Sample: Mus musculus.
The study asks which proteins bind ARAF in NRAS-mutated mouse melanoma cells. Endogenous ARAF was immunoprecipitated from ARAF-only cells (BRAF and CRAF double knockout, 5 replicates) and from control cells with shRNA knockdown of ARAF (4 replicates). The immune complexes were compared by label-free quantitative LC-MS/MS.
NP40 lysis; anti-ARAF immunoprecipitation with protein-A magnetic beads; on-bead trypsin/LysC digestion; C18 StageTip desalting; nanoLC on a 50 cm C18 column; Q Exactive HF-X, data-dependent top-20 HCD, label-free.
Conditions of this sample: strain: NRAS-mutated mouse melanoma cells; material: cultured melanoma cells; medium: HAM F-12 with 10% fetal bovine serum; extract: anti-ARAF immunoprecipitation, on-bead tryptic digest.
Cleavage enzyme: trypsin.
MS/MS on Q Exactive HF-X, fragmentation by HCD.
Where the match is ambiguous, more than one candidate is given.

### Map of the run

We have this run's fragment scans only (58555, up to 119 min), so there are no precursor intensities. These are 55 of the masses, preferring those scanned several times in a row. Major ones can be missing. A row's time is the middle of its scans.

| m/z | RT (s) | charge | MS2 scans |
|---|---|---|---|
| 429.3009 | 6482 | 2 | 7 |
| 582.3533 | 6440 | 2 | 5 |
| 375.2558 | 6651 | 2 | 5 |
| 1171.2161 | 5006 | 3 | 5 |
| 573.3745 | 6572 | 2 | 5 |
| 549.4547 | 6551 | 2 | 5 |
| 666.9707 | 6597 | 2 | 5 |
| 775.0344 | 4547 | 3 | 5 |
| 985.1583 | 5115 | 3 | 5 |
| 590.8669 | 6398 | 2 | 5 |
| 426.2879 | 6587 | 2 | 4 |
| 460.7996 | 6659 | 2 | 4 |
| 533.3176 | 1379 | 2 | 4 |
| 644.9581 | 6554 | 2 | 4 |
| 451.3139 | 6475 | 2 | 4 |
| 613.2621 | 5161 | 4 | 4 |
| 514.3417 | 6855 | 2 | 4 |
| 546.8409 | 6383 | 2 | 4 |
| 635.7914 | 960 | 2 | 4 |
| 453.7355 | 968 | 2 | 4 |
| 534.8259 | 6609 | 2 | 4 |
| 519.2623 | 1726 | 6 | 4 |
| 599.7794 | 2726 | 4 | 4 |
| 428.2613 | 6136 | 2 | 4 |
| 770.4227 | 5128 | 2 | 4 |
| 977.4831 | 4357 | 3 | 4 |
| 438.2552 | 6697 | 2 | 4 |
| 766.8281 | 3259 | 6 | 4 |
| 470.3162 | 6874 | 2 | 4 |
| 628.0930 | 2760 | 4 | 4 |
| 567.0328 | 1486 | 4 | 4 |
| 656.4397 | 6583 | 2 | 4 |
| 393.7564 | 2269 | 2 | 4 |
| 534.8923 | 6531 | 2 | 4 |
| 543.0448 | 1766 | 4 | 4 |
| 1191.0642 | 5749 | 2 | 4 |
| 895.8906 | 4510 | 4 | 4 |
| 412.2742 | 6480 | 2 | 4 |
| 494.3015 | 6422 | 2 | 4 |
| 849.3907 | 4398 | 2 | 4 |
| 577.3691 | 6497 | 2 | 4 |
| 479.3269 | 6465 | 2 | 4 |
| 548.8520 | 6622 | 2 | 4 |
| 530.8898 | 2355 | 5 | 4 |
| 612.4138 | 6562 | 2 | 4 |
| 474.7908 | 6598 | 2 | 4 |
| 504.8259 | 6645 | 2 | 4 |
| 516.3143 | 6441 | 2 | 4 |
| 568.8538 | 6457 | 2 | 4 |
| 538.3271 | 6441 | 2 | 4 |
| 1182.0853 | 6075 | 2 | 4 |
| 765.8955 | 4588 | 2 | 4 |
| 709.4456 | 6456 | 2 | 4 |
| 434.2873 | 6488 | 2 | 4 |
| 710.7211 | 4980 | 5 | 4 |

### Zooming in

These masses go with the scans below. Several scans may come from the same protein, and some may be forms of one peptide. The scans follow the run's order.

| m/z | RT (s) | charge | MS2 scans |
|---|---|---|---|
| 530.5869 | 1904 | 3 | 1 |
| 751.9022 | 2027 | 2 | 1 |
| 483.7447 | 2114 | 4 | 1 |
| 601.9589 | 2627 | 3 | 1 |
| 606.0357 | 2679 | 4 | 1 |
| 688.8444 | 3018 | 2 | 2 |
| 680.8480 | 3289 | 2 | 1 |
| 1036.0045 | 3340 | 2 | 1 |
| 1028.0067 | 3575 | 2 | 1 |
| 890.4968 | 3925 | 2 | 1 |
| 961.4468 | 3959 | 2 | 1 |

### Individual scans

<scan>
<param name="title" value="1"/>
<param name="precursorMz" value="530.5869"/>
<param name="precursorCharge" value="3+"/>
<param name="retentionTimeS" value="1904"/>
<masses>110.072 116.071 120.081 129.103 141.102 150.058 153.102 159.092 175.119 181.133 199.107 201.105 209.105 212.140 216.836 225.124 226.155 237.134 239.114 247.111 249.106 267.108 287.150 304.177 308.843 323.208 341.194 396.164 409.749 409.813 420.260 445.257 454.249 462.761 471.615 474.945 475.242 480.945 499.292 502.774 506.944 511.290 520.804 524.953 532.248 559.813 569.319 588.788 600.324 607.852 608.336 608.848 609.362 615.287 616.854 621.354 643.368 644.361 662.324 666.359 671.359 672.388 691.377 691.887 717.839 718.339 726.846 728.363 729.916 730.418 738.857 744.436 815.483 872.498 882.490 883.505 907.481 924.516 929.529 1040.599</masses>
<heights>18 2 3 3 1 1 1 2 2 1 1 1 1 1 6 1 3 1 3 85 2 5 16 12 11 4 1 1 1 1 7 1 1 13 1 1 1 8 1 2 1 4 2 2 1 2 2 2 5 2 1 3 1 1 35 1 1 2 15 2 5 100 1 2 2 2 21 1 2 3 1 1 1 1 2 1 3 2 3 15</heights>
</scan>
Putative peptide: HEFIRSESENWR
Reliability: 0.99
Peak assignments:
| m/z | ion |
|---|---|
| 726.85 | y_11²⁺ |
| 110.07 | Imm-H |
| 662.32 | y_10²⁺ |
| 267.11 | b_2 |
| 120.08 | Imm-F |
| 239.11 | a_2 |
| 175.12 | y_1 |
| 159.09 | Imm-W |
| 588.79 | y_9²⁺ |
| 718.34 | y_11-NH3²⁺ |
| 717.84 | y_11-H2O²⁺ |
| 475.24 | y_3 |
| 532.25 | y_8²⁺ |
| 396.16 | b_3-H2O |
| 615.29 | b_10²⁺ |

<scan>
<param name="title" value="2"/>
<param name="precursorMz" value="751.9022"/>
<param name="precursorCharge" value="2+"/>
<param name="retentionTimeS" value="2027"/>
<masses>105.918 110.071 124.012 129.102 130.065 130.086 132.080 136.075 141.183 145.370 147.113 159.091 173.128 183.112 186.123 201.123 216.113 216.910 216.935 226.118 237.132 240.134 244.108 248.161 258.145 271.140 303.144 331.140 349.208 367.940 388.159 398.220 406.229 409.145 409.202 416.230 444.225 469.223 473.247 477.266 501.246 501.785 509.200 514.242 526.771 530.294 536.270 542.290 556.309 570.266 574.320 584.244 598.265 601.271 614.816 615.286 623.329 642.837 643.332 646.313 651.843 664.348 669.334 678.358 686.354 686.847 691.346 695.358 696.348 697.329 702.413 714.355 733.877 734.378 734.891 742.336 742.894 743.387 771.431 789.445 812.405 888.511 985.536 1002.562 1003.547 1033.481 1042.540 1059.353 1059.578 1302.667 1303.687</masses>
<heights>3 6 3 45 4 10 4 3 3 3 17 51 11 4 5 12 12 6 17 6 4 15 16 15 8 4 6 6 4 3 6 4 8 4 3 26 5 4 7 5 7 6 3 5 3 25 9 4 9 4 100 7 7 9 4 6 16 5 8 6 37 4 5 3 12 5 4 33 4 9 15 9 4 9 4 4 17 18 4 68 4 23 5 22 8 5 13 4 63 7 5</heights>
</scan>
Putative peptide: LSGWGNVSKPAGTTK
Reliability: 0.99
Peak assignments:
| m/z | ion |
|---|---|
| 574.32 | y_6 |
| 789.45 | y_8 |
| 1059.58 | y_11 |
| 159.09 | Imm-W |
| 129.10 | y_1-H2O |
| 651.84 | y_13²⁺ |
| 695.36 | y_14²⁺ |
| 416.23 | a_4 |
| 530.29 | y_11²⁺ |
| 888.51 | y_9 |
| 1002.56 | y_10 |
| 743.39 | parent-NH3²⁺ |
| 147.11 | y_1 |
| 742.89 | parent-H2O²⁺ |
| 623.33 | y_12²⁺ |
| 244.11 | internal GW |
| 702.41 | y_7 |
| 240.13 | b_3-H2O |
| 248.16 | y_2 |
| 1042.54 | y_11-NH3 |
| 686.35 | y_14-H2O²⁺ |
| 201.12 | b_2 |
| 216.11 | internal GW-CO |
| 173.13 | a_2 |
| 130.09 | y_1-NH3 |
| 697.33 | b_7-NH3 |
| 714.36 | b_7 |
| 556.31 | y_6-H2O |
| 643.33 | y_13-NH3²⁺ |
| 406.23 | y_4 |
| 258.15 | b_3 |
| 501.25 | b_5 |
| 598.27 | b_6-NH3 |
| 473.25 | a_5 |
| 1302.67 | y_13 |
| 331.14 | internal SGW |
| 615.29 | b_6 |
| 501.79 | y_10²⁺ |
| 226.12 | internal PAG |
| 388.16 | internal SGWG |
| 642.84 | y_13-H2O²⁺ |
| 985.54 | y_10-NH3 |
| 477.27 | y_5 |
| 686.85 | y_14-NH3²⁺ |
| 444.23 | b_4 |
| 349.21 | y_3 |
| 771.43 | y_8-H2O |
| 271.14 | internal GNV |
| 696.35 | b_7-H2O |
| 183.11 | b_2-H2O |
| 614.82 | y_12-NH3²⁺ |

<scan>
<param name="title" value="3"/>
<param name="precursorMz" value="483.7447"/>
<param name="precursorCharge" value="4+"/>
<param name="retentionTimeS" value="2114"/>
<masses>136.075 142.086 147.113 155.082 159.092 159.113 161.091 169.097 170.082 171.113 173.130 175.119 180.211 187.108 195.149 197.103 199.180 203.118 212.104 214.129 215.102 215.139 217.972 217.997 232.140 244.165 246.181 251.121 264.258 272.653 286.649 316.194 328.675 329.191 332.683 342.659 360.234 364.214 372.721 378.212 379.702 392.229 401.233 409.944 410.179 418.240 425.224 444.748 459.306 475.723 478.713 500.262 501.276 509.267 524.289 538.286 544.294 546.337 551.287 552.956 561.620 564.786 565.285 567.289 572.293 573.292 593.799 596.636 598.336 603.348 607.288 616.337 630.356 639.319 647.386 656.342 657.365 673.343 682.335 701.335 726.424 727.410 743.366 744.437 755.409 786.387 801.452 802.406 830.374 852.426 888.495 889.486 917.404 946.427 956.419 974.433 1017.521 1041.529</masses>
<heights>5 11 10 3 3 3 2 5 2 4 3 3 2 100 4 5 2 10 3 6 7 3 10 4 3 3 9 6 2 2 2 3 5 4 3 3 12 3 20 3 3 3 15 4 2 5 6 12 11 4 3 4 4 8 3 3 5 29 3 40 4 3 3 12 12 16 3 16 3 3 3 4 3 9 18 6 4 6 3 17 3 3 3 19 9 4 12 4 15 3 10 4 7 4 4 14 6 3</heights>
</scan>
Putative peptide: DVGRPNFEESGPTSVGRK
Reliability: 0.99
Peak assignments:
| m/z | ion |
|---|---|
| 187.11 | a_2 |
| 546.34 | y_5 |
| 372.72 | y_7²⁺ |
| 744.44 | y_7 |
| 647.39 | y_6 |
| 573.29 | y_16³⁺ |
| 401.23 | y_8²⁺ |
| 444.75 | y_9²⁺ |
| 360.23 | y_3 |
| 801.45 | y_8 |
| 459.31 | y_4 |
| 888.50 | y_9 |
| 147.11 | y_1 |
| 639.32 | b_6 |
| 509.27 | y_10²⁺ |
| 215.10 | b_2 |
| 214.13 | internal GR |
| 425.22 | internal GRPN |
| 1017.52 | y_10 |
| 500.26 | y_10-H2O²⁺ |
| 786.39 | b_7 |
| 727.41 | y_7-NH3 |
| 392.23 | y_8-H2O²⁺ |
| 630.36 | y_6-NH3 |
| 565.29 | y_11-NH3²⁺ |
| 564.79 | y_11-H2O²⁺ |
| 364.21 | y_7-NH3²⁺ |
| 155.08 | internal GP |
| 726.42 | y_7-H2O |
| 212.10 | internal PN |

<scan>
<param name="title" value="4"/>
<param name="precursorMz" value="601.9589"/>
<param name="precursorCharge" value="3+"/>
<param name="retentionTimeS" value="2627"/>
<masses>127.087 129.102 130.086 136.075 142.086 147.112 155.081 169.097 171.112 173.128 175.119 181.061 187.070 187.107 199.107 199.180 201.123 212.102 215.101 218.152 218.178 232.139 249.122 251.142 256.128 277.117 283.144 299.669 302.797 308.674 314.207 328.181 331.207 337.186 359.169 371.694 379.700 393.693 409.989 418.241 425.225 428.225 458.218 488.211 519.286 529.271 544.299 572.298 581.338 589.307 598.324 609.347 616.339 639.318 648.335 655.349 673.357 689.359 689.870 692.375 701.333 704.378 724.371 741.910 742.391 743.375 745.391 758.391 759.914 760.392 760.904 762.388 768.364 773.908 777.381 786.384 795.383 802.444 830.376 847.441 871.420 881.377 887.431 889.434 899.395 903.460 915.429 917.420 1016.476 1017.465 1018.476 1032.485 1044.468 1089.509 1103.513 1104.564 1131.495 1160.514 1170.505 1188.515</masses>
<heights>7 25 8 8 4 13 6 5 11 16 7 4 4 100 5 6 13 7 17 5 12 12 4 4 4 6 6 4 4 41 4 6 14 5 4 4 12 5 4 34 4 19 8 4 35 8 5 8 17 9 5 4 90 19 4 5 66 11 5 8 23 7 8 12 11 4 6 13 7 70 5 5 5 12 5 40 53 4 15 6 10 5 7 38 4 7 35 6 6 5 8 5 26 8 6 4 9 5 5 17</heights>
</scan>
Compared with scan 3, the neutral mass is about 128.09 Da lighter. Recurring here: that scan's b_2, b_6 and b_7. Shifted by that mass: that scan's y_3 to 232.14 (y_2 here), y_4 to 331.21 (y_3 here), y_5 to 418.24 (y_4 here), y_6 to 519.29 (y_5 here), y_7 to 616.34 (y_6 here).
Putative peptide: DVGRPNFEESGPTSVGR
Reliability: 0.99
Peak assignments:
| m/z | ion |
|---|---|
| 187.11 | a_2 |
| 616.34 | y_6 |
| 760.39 | y_8 |
| 673.36 | y_7 |
| 795.38 | y_15²⁺ |
| 308.67 | y_6²⁺ |
| 786.38 | b_7 |
| 889.43 | y_9 |
| 519.29 | y_5 |
| 915.43 | b_8 |
| 418.24 | y_4 |
| 1044.47 | b_9 |
| 428.23 | b_4 |
| 639.32 | b_6 |
| 215.10 | b_2 |
| 1188.52 | b_11 |
| 331.21 | y_3 |
| 758.39 | a_7 |
| 232.14 | y_2 |
| 742.39 | y_8-H2O |
| 171.11 | internal PT-CO |
| 871.42 | y_9-H2O |
| 1131.50 | b_10 |
| 458.22 | b_8²⁺ |
| 1018.48 | y_10 |
| 887.43 | a_8 |
| 212.10 | internal PN |
| 127.09 | internal GP-CO |
| 175.12 | y_1 |
| 1103.51 | a_10 |
| 1016.48 | a_9 |
| 155.08 | internal GP |
| 328.18 | y_7-H2O²⁺ |
| 277.12 | internal FE |
| 199.11 | internal PT |
| 393.69 | b_7²⁺ |
| 598.32 | y_6-H2O |
| 655.35 | y_7-H2O |
| 337.19 | y_7²⁺ |
| 1170.51 | b_11-H2O |
| 488.21 | internal PNFE |
| 425.23 | internal GRPN |
| 371.69 | y_8-H2O²⁺ |
| 299.67 | y_6-H2O²⁺ |
| 256.13 | internal GPT |
| 359.17 | internal PNF |
| 249.12 | internal FE-CO |
| 743.38 | y_8-NH3 |
| 251.14 | y_5-H2O²⁺ |

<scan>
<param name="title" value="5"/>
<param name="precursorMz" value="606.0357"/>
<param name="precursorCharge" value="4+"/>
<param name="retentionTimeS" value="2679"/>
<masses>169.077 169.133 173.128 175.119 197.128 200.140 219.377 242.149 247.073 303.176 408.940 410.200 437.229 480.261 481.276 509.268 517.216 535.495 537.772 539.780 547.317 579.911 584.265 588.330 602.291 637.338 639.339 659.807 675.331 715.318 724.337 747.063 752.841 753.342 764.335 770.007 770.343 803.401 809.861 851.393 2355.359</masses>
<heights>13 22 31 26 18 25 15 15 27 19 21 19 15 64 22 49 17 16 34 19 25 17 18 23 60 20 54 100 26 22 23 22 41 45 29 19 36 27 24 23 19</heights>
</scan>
Putative peptide: IFREEQNGEDEDGGWRLAGSR
Reliability: 0.90
Peak assignments:
| m/z | ion |
|---|---|
| 659.81 | y_12²⁺ |
| 480.26 | y_9²⁺ |
| 602.29 | y_11²⁺ |
| 753.34 | y_14²⁺ M+1 |
| 752.84 | y_14²⁺ |
| 770.34 | y_20³⁺ M+1 |
| 537.77 | y_10²⁺ |
| 803.40 | b_6 |
| 175.12 | y_1 |
| 809.86 | y_15²⁺ |
| 724.34 | y_13²⁺ |
| 715.32 | y_13-H2O²⁺ |
| 770.01 | y_20³⁺ |
| 242.15 | internal LAG |

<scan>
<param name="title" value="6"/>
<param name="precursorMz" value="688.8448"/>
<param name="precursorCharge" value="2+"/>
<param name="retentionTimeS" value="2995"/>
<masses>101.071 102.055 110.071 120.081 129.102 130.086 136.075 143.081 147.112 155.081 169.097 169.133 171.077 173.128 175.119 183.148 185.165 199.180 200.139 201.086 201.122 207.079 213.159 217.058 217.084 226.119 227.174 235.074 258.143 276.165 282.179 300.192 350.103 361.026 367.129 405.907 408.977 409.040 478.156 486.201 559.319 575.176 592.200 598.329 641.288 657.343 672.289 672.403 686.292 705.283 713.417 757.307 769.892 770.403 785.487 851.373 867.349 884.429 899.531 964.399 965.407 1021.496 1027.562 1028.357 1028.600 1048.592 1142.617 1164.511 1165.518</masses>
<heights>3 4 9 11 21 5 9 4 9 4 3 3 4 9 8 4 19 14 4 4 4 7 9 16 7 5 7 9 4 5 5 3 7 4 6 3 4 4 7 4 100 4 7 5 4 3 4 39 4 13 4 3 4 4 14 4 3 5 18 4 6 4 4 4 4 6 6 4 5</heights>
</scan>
Putative peptide: M(+15.99)SDQNIIPSVTR
Reliability: 0.99
Peak assignments:
| m/z | ion |
|---|---|
| 559.32 | y_5 |
| 672.40 | y_6 |
| 899.53 | y_8 |
| 785.49 | y_7 |
| 199.18 | internal II-CO |
| 705.28 | b_6 |
| 173.13 | internal VT-CO |
| 235.07 | b_2 |
| 175.12 | y_1 |
| 207.08 | a_2 |
| 350.10 | b_3 |
| 592.20 | b_5 |
| 478.16 | b_4 |
| 227.17 | internal II |
| 1142.62 | y_10 |
| 276.17 | y_2 |
| 575.18 | b_5-NH3 |
| 201.12 | internal VT |
| 171.08 | b_2-CH4SO |
| 641.29 | b_6-CH4SO |
| 101.07 | Imm-Q |

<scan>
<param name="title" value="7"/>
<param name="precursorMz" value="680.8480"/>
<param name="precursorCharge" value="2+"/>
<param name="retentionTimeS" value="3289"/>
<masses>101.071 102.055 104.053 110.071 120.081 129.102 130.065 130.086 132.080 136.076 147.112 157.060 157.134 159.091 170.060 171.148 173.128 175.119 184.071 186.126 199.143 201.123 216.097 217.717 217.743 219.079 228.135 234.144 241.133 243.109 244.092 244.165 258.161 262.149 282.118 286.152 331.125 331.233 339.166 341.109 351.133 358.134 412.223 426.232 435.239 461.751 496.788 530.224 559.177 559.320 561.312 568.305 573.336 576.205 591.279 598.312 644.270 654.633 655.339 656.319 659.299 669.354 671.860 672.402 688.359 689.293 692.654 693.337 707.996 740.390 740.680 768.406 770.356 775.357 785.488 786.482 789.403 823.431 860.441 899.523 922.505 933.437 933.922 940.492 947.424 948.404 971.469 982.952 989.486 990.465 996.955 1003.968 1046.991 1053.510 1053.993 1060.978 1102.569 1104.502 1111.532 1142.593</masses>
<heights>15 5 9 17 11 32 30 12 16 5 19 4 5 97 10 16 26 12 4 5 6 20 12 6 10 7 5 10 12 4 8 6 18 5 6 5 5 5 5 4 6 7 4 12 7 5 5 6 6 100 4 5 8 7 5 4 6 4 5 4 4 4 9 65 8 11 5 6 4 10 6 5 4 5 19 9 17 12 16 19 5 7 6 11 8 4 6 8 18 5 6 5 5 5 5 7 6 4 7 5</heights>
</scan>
Relative to scan 6, this peptide measures about 15.99 Da lighter. Recurring here: scan 6's y_1, y_5, y_6, y_7 and y_8. Shifted by that mass: scan 6's b_2 to 219.08, b_5 to 576.21, b_6 to 689.29.
Putative peptide: MSDQNIIPSVTR
Reliability: 0.99
Peak assignments:
| m/z | ion |
|---|---|
| 559.32 | y_5 |
| 672.40 | y_6 |
| 785.49 | y_7 |
| 899.52 | y_8 |
| 101.07 | Imm-Q |
| 175.12 | y_1 |
| 689.29 | b_6 |
| 104.05 | Imm-M |
| 358.13 | internal DQN |
| 219.08 | b_2 |
| 576.21 | b_5 |
| 559.18 | b_5-NH3 |
| 331.13 | internal SDQ |
Probable co-eluting peptide: TVKGPDGLTALEATDNQAIK (3+), giving y_1 147.11, b_2 201.12, y_3 331.23, y_5 573.34, b_7 655.34, y_6 688.36, y_7 789.40, y_8 860.44, y_9 989.49, y_10 1102.57

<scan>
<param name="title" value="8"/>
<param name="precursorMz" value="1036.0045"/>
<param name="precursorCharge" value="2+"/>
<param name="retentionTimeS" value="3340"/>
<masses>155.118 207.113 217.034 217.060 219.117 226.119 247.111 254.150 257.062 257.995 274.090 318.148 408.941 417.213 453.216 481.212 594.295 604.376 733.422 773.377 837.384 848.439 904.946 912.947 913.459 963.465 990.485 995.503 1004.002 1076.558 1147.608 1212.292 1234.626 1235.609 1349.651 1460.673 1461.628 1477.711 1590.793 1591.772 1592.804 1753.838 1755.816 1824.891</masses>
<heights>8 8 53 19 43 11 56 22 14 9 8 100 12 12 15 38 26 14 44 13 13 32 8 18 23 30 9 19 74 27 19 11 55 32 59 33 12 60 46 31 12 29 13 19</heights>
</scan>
Putative peptide: M(+15.99)VAYLQDSALDDERLTSK
Reliability: 0.99
Peak assignments:
| m/z | ion |
|---|---|
| 318.15 | b_3 |
| 1004.00 | parent-CH4SO²⁺ |
| 1477.71 | y_13 |
| 1349.65 | y_12 |
| 247.11 | b_2 |
| 1234.63 | y_11 |
| 1590.79 | y_14 |
| 733.42 | y_6 |
| 219.12 | a_2 |
| 481.21 | b_4 |
| 1460.67 | y_13-NH3 |
| 848.44 | y_7 |
| 963.47 | y_8 |
| 1753.84 | y_15 |
| 1076.56 | y_9 |
| 594.30 | b_5 |
| 254.15 | b_3-CH4SO |
| 1824.89 | y_16 |
| 912.95 | y_16²⁺ |
| 453.22 | a_4 |
| 604.38 | y_5 |
| 837.38 | b_7 |
| 773.38 | b_7-CH4SO |
| 417.21 | b_4-CH4SO |

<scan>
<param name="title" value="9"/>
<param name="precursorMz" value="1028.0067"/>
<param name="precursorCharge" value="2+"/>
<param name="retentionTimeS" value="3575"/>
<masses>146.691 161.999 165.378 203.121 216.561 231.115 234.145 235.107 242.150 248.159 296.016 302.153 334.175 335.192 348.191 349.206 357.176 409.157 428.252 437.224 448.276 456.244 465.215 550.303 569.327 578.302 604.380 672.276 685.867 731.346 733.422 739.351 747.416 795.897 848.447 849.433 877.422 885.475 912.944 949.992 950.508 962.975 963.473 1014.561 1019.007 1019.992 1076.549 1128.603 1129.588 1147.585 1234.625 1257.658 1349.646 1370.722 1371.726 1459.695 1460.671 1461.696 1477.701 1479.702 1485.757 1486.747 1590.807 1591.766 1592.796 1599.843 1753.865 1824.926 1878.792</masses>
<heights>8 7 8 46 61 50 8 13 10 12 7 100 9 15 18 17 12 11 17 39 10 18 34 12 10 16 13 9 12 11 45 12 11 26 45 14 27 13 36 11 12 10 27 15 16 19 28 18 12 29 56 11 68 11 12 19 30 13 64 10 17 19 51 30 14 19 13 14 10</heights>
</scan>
Relative to scan 8, the neutral mass is about 16.00 Da lighter. Recurring here: scan 8's y_9, y_11, y_12, y_13, y_14, y_15, y_16 and y_16²⁺. Moved by the same mass: that scan's b_2 to 231.12, b_3 to 302.15, b_4 to 465.22, b_5 to 578.30.
Putative peptide: MVAYLQDSALDDERLTSK
Reliability: 0.99
Peak assignments:
| m/z | ion |
|---|---|
| 302.15 | b_3 |
| 1349.65 | y_12 |
| 1477.70 | y_13 |
| 1234.63 | y_11 |
| 1590.81 | y_14 |
| 231.12 | b_2 |
| 203.12 | a_2 |
| 733.42 | y_6 |
| 848.45 | y_7 |
| 437.22 | a_4 |
| 912.94 | y_16²⁺ |
| 465.22 | b_4 |
| 1460.67 | y_13-NH3 |
| 1147.59 | y_10 |
| 1076.55 | y_9 |
| 877.42 | y_15²⁺ |
| 963.47 | y_8 |
| 795.90 | y_14²⁺ |
| 1459.70 | y_13-H2O |
| 348.19 | internal AYL |
| 578.30 | b_5 |
| 1019.01 | parent-H2O²⁺ |
| 335.19 | y_3 |
| 1824.93 | y_16 |
| 1753.87 | y_15 |
| 604.38 | y_5 |
| 235.11 | internal AY |
| 1129.59 | y_10-H2O |
| 739.35 | y_13²⁺ |
| 357.18 | internal LQD |
| 550.30 | a_5 |
| 448.28 | y_4 |
| 242.15 | internal LQ |
| 334.18 | internal VAY |
| 234.15 | y_2 |

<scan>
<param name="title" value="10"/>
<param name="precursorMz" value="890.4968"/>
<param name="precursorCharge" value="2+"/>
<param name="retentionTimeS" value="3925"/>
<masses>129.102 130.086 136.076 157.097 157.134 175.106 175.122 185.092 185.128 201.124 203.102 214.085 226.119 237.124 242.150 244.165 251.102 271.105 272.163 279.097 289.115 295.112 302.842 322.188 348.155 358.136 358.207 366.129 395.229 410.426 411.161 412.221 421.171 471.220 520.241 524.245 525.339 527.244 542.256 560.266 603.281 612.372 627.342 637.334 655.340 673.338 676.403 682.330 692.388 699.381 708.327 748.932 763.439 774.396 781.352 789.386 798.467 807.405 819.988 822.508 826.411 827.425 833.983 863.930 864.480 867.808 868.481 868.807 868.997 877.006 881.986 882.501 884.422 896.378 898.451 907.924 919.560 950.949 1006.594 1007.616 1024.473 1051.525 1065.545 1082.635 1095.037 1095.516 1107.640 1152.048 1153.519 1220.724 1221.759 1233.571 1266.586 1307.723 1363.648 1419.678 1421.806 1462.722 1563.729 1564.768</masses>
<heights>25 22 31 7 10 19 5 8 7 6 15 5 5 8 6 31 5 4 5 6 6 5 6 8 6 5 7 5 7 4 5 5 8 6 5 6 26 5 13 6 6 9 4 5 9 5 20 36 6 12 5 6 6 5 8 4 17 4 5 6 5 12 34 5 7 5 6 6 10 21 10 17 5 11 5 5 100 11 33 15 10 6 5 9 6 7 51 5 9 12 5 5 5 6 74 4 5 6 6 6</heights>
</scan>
Putative peptide: ALSSGGSITSPPLSPALPK
Reliability: 0.99
Peak assignments:
| m/z | ion |
|---|---|
| 919.56 | y_9 |
| 1107.64 | y_11 |
| 1006.59 | y_10 |
| 244.17 | y_2 |
| 525.34 | y_5 |
| 129.10 | y_1-H2O |
| 130.09 | y_1-NH3 |
| 542.26 | b_7-H2O |
| 1220.72 | y_12 |
| 157.13 | a_2 |
| 881.99 | parent-NH3²⁺ |
| 655.34 | b_8-H2O |
| 612.37 | y_6 |
| 185.13 | b_2 |
| 395.23 | internal SPPL |
| 822.51 | y_8 |
| 560.27 | b_7 |
| 289.12 | internal SSGG |
| 1421.81 | y_15 |
| 774.40 | b_9 |
| 272.16 | b_3 |
Probable co-eluting peptide: TTYDSSLSSYTVPLEKDNSEEFR (3+), giving b_2 203.10, y_2 322.19, y_6 781.35, y_7 896.38, y_8 1024.47, y_10 1266.59, y_11 1363.65, y_12 1462.72

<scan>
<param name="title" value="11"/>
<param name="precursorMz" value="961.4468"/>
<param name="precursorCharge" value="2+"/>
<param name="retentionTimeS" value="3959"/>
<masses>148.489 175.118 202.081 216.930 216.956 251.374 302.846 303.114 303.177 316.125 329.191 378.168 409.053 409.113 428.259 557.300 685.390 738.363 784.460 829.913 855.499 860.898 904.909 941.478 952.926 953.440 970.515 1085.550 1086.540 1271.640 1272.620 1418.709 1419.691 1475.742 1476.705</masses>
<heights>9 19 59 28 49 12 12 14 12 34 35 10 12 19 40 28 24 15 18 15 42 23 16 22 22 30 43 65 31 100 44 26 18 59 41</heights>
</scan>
Putative peptide: NSNMGFWDDAVKEVGPR
Reliability: 0.99
Peak assignments:
| m/z | ion |
|---|---|
| 1271.64 | y_11 |
| 1085.55 | y_10 |
| 202.08 | b_2 |
| 1475.74 | y_13 |
| 970.52 | y_9 |
| 855.50 | y_8 |
| 428.26 | y_4 |
| 329.19 | y_3 |
| 316.13 | b_3 |
| 557.30 | y_5 |
| 1418.71 | y_12 |
| 685.39 | y_6 |
| 860.90 | y_15²⁺ |
| 952.93 | parent-NH3²⁺ |
| 175.12 | y_1 |
| 784.46 | y_7 |
| 738.36 | y_13²⁺ |

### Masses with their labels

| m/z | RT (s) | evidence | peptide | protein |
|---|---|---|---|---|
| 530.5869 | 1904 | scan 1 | HEFIRSESENWR | Gigyf2 |
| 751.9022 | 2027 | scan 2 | LSGWGNVSKPAGTTK | Gigyf2 |
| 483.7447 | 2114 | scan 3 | DVGRPNFEESGPTSVGRK | Gigyf2 |
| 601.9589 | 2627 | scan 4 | DVGRPNFEESGPTSVGR | Gigyf2 |
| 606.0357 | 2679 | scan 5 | IFREEQNGEDEDGGWRLAGSR | Gigyf2 |
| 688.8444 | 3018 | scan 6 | M(+15.99)SDQNIIPSVTR | Gigyf2 |
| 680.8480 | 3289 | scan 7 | MSDQNIIPSVTR | Gigyf2 |
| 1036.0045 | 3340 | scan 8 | M(+15.99)VAYLQDSALDDERLTSK | Gigyf2 |
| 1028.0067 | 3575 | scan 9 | MVAYLQDSALDDERLTSK | Gigyf2 |
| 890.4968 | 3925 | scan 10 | ALSSGGSITSPPLSPALPK | Gigyf2 |
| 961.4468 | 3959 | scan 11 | NSNMGFWDDAVKEVGPR | Gigyf2 |

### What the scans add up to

- Scans 1, 2, 3, 4, 5, 6, 7, 8, 9, 10 and 11: 9 peptides of GRB10-interacting GYF protein 2 (Gigyf2, Q6Y7W8). These scans cover residues 17-35, 177-227, 499-516, 671-682, 988-1002 and 1079-1095 of its 1291 residues.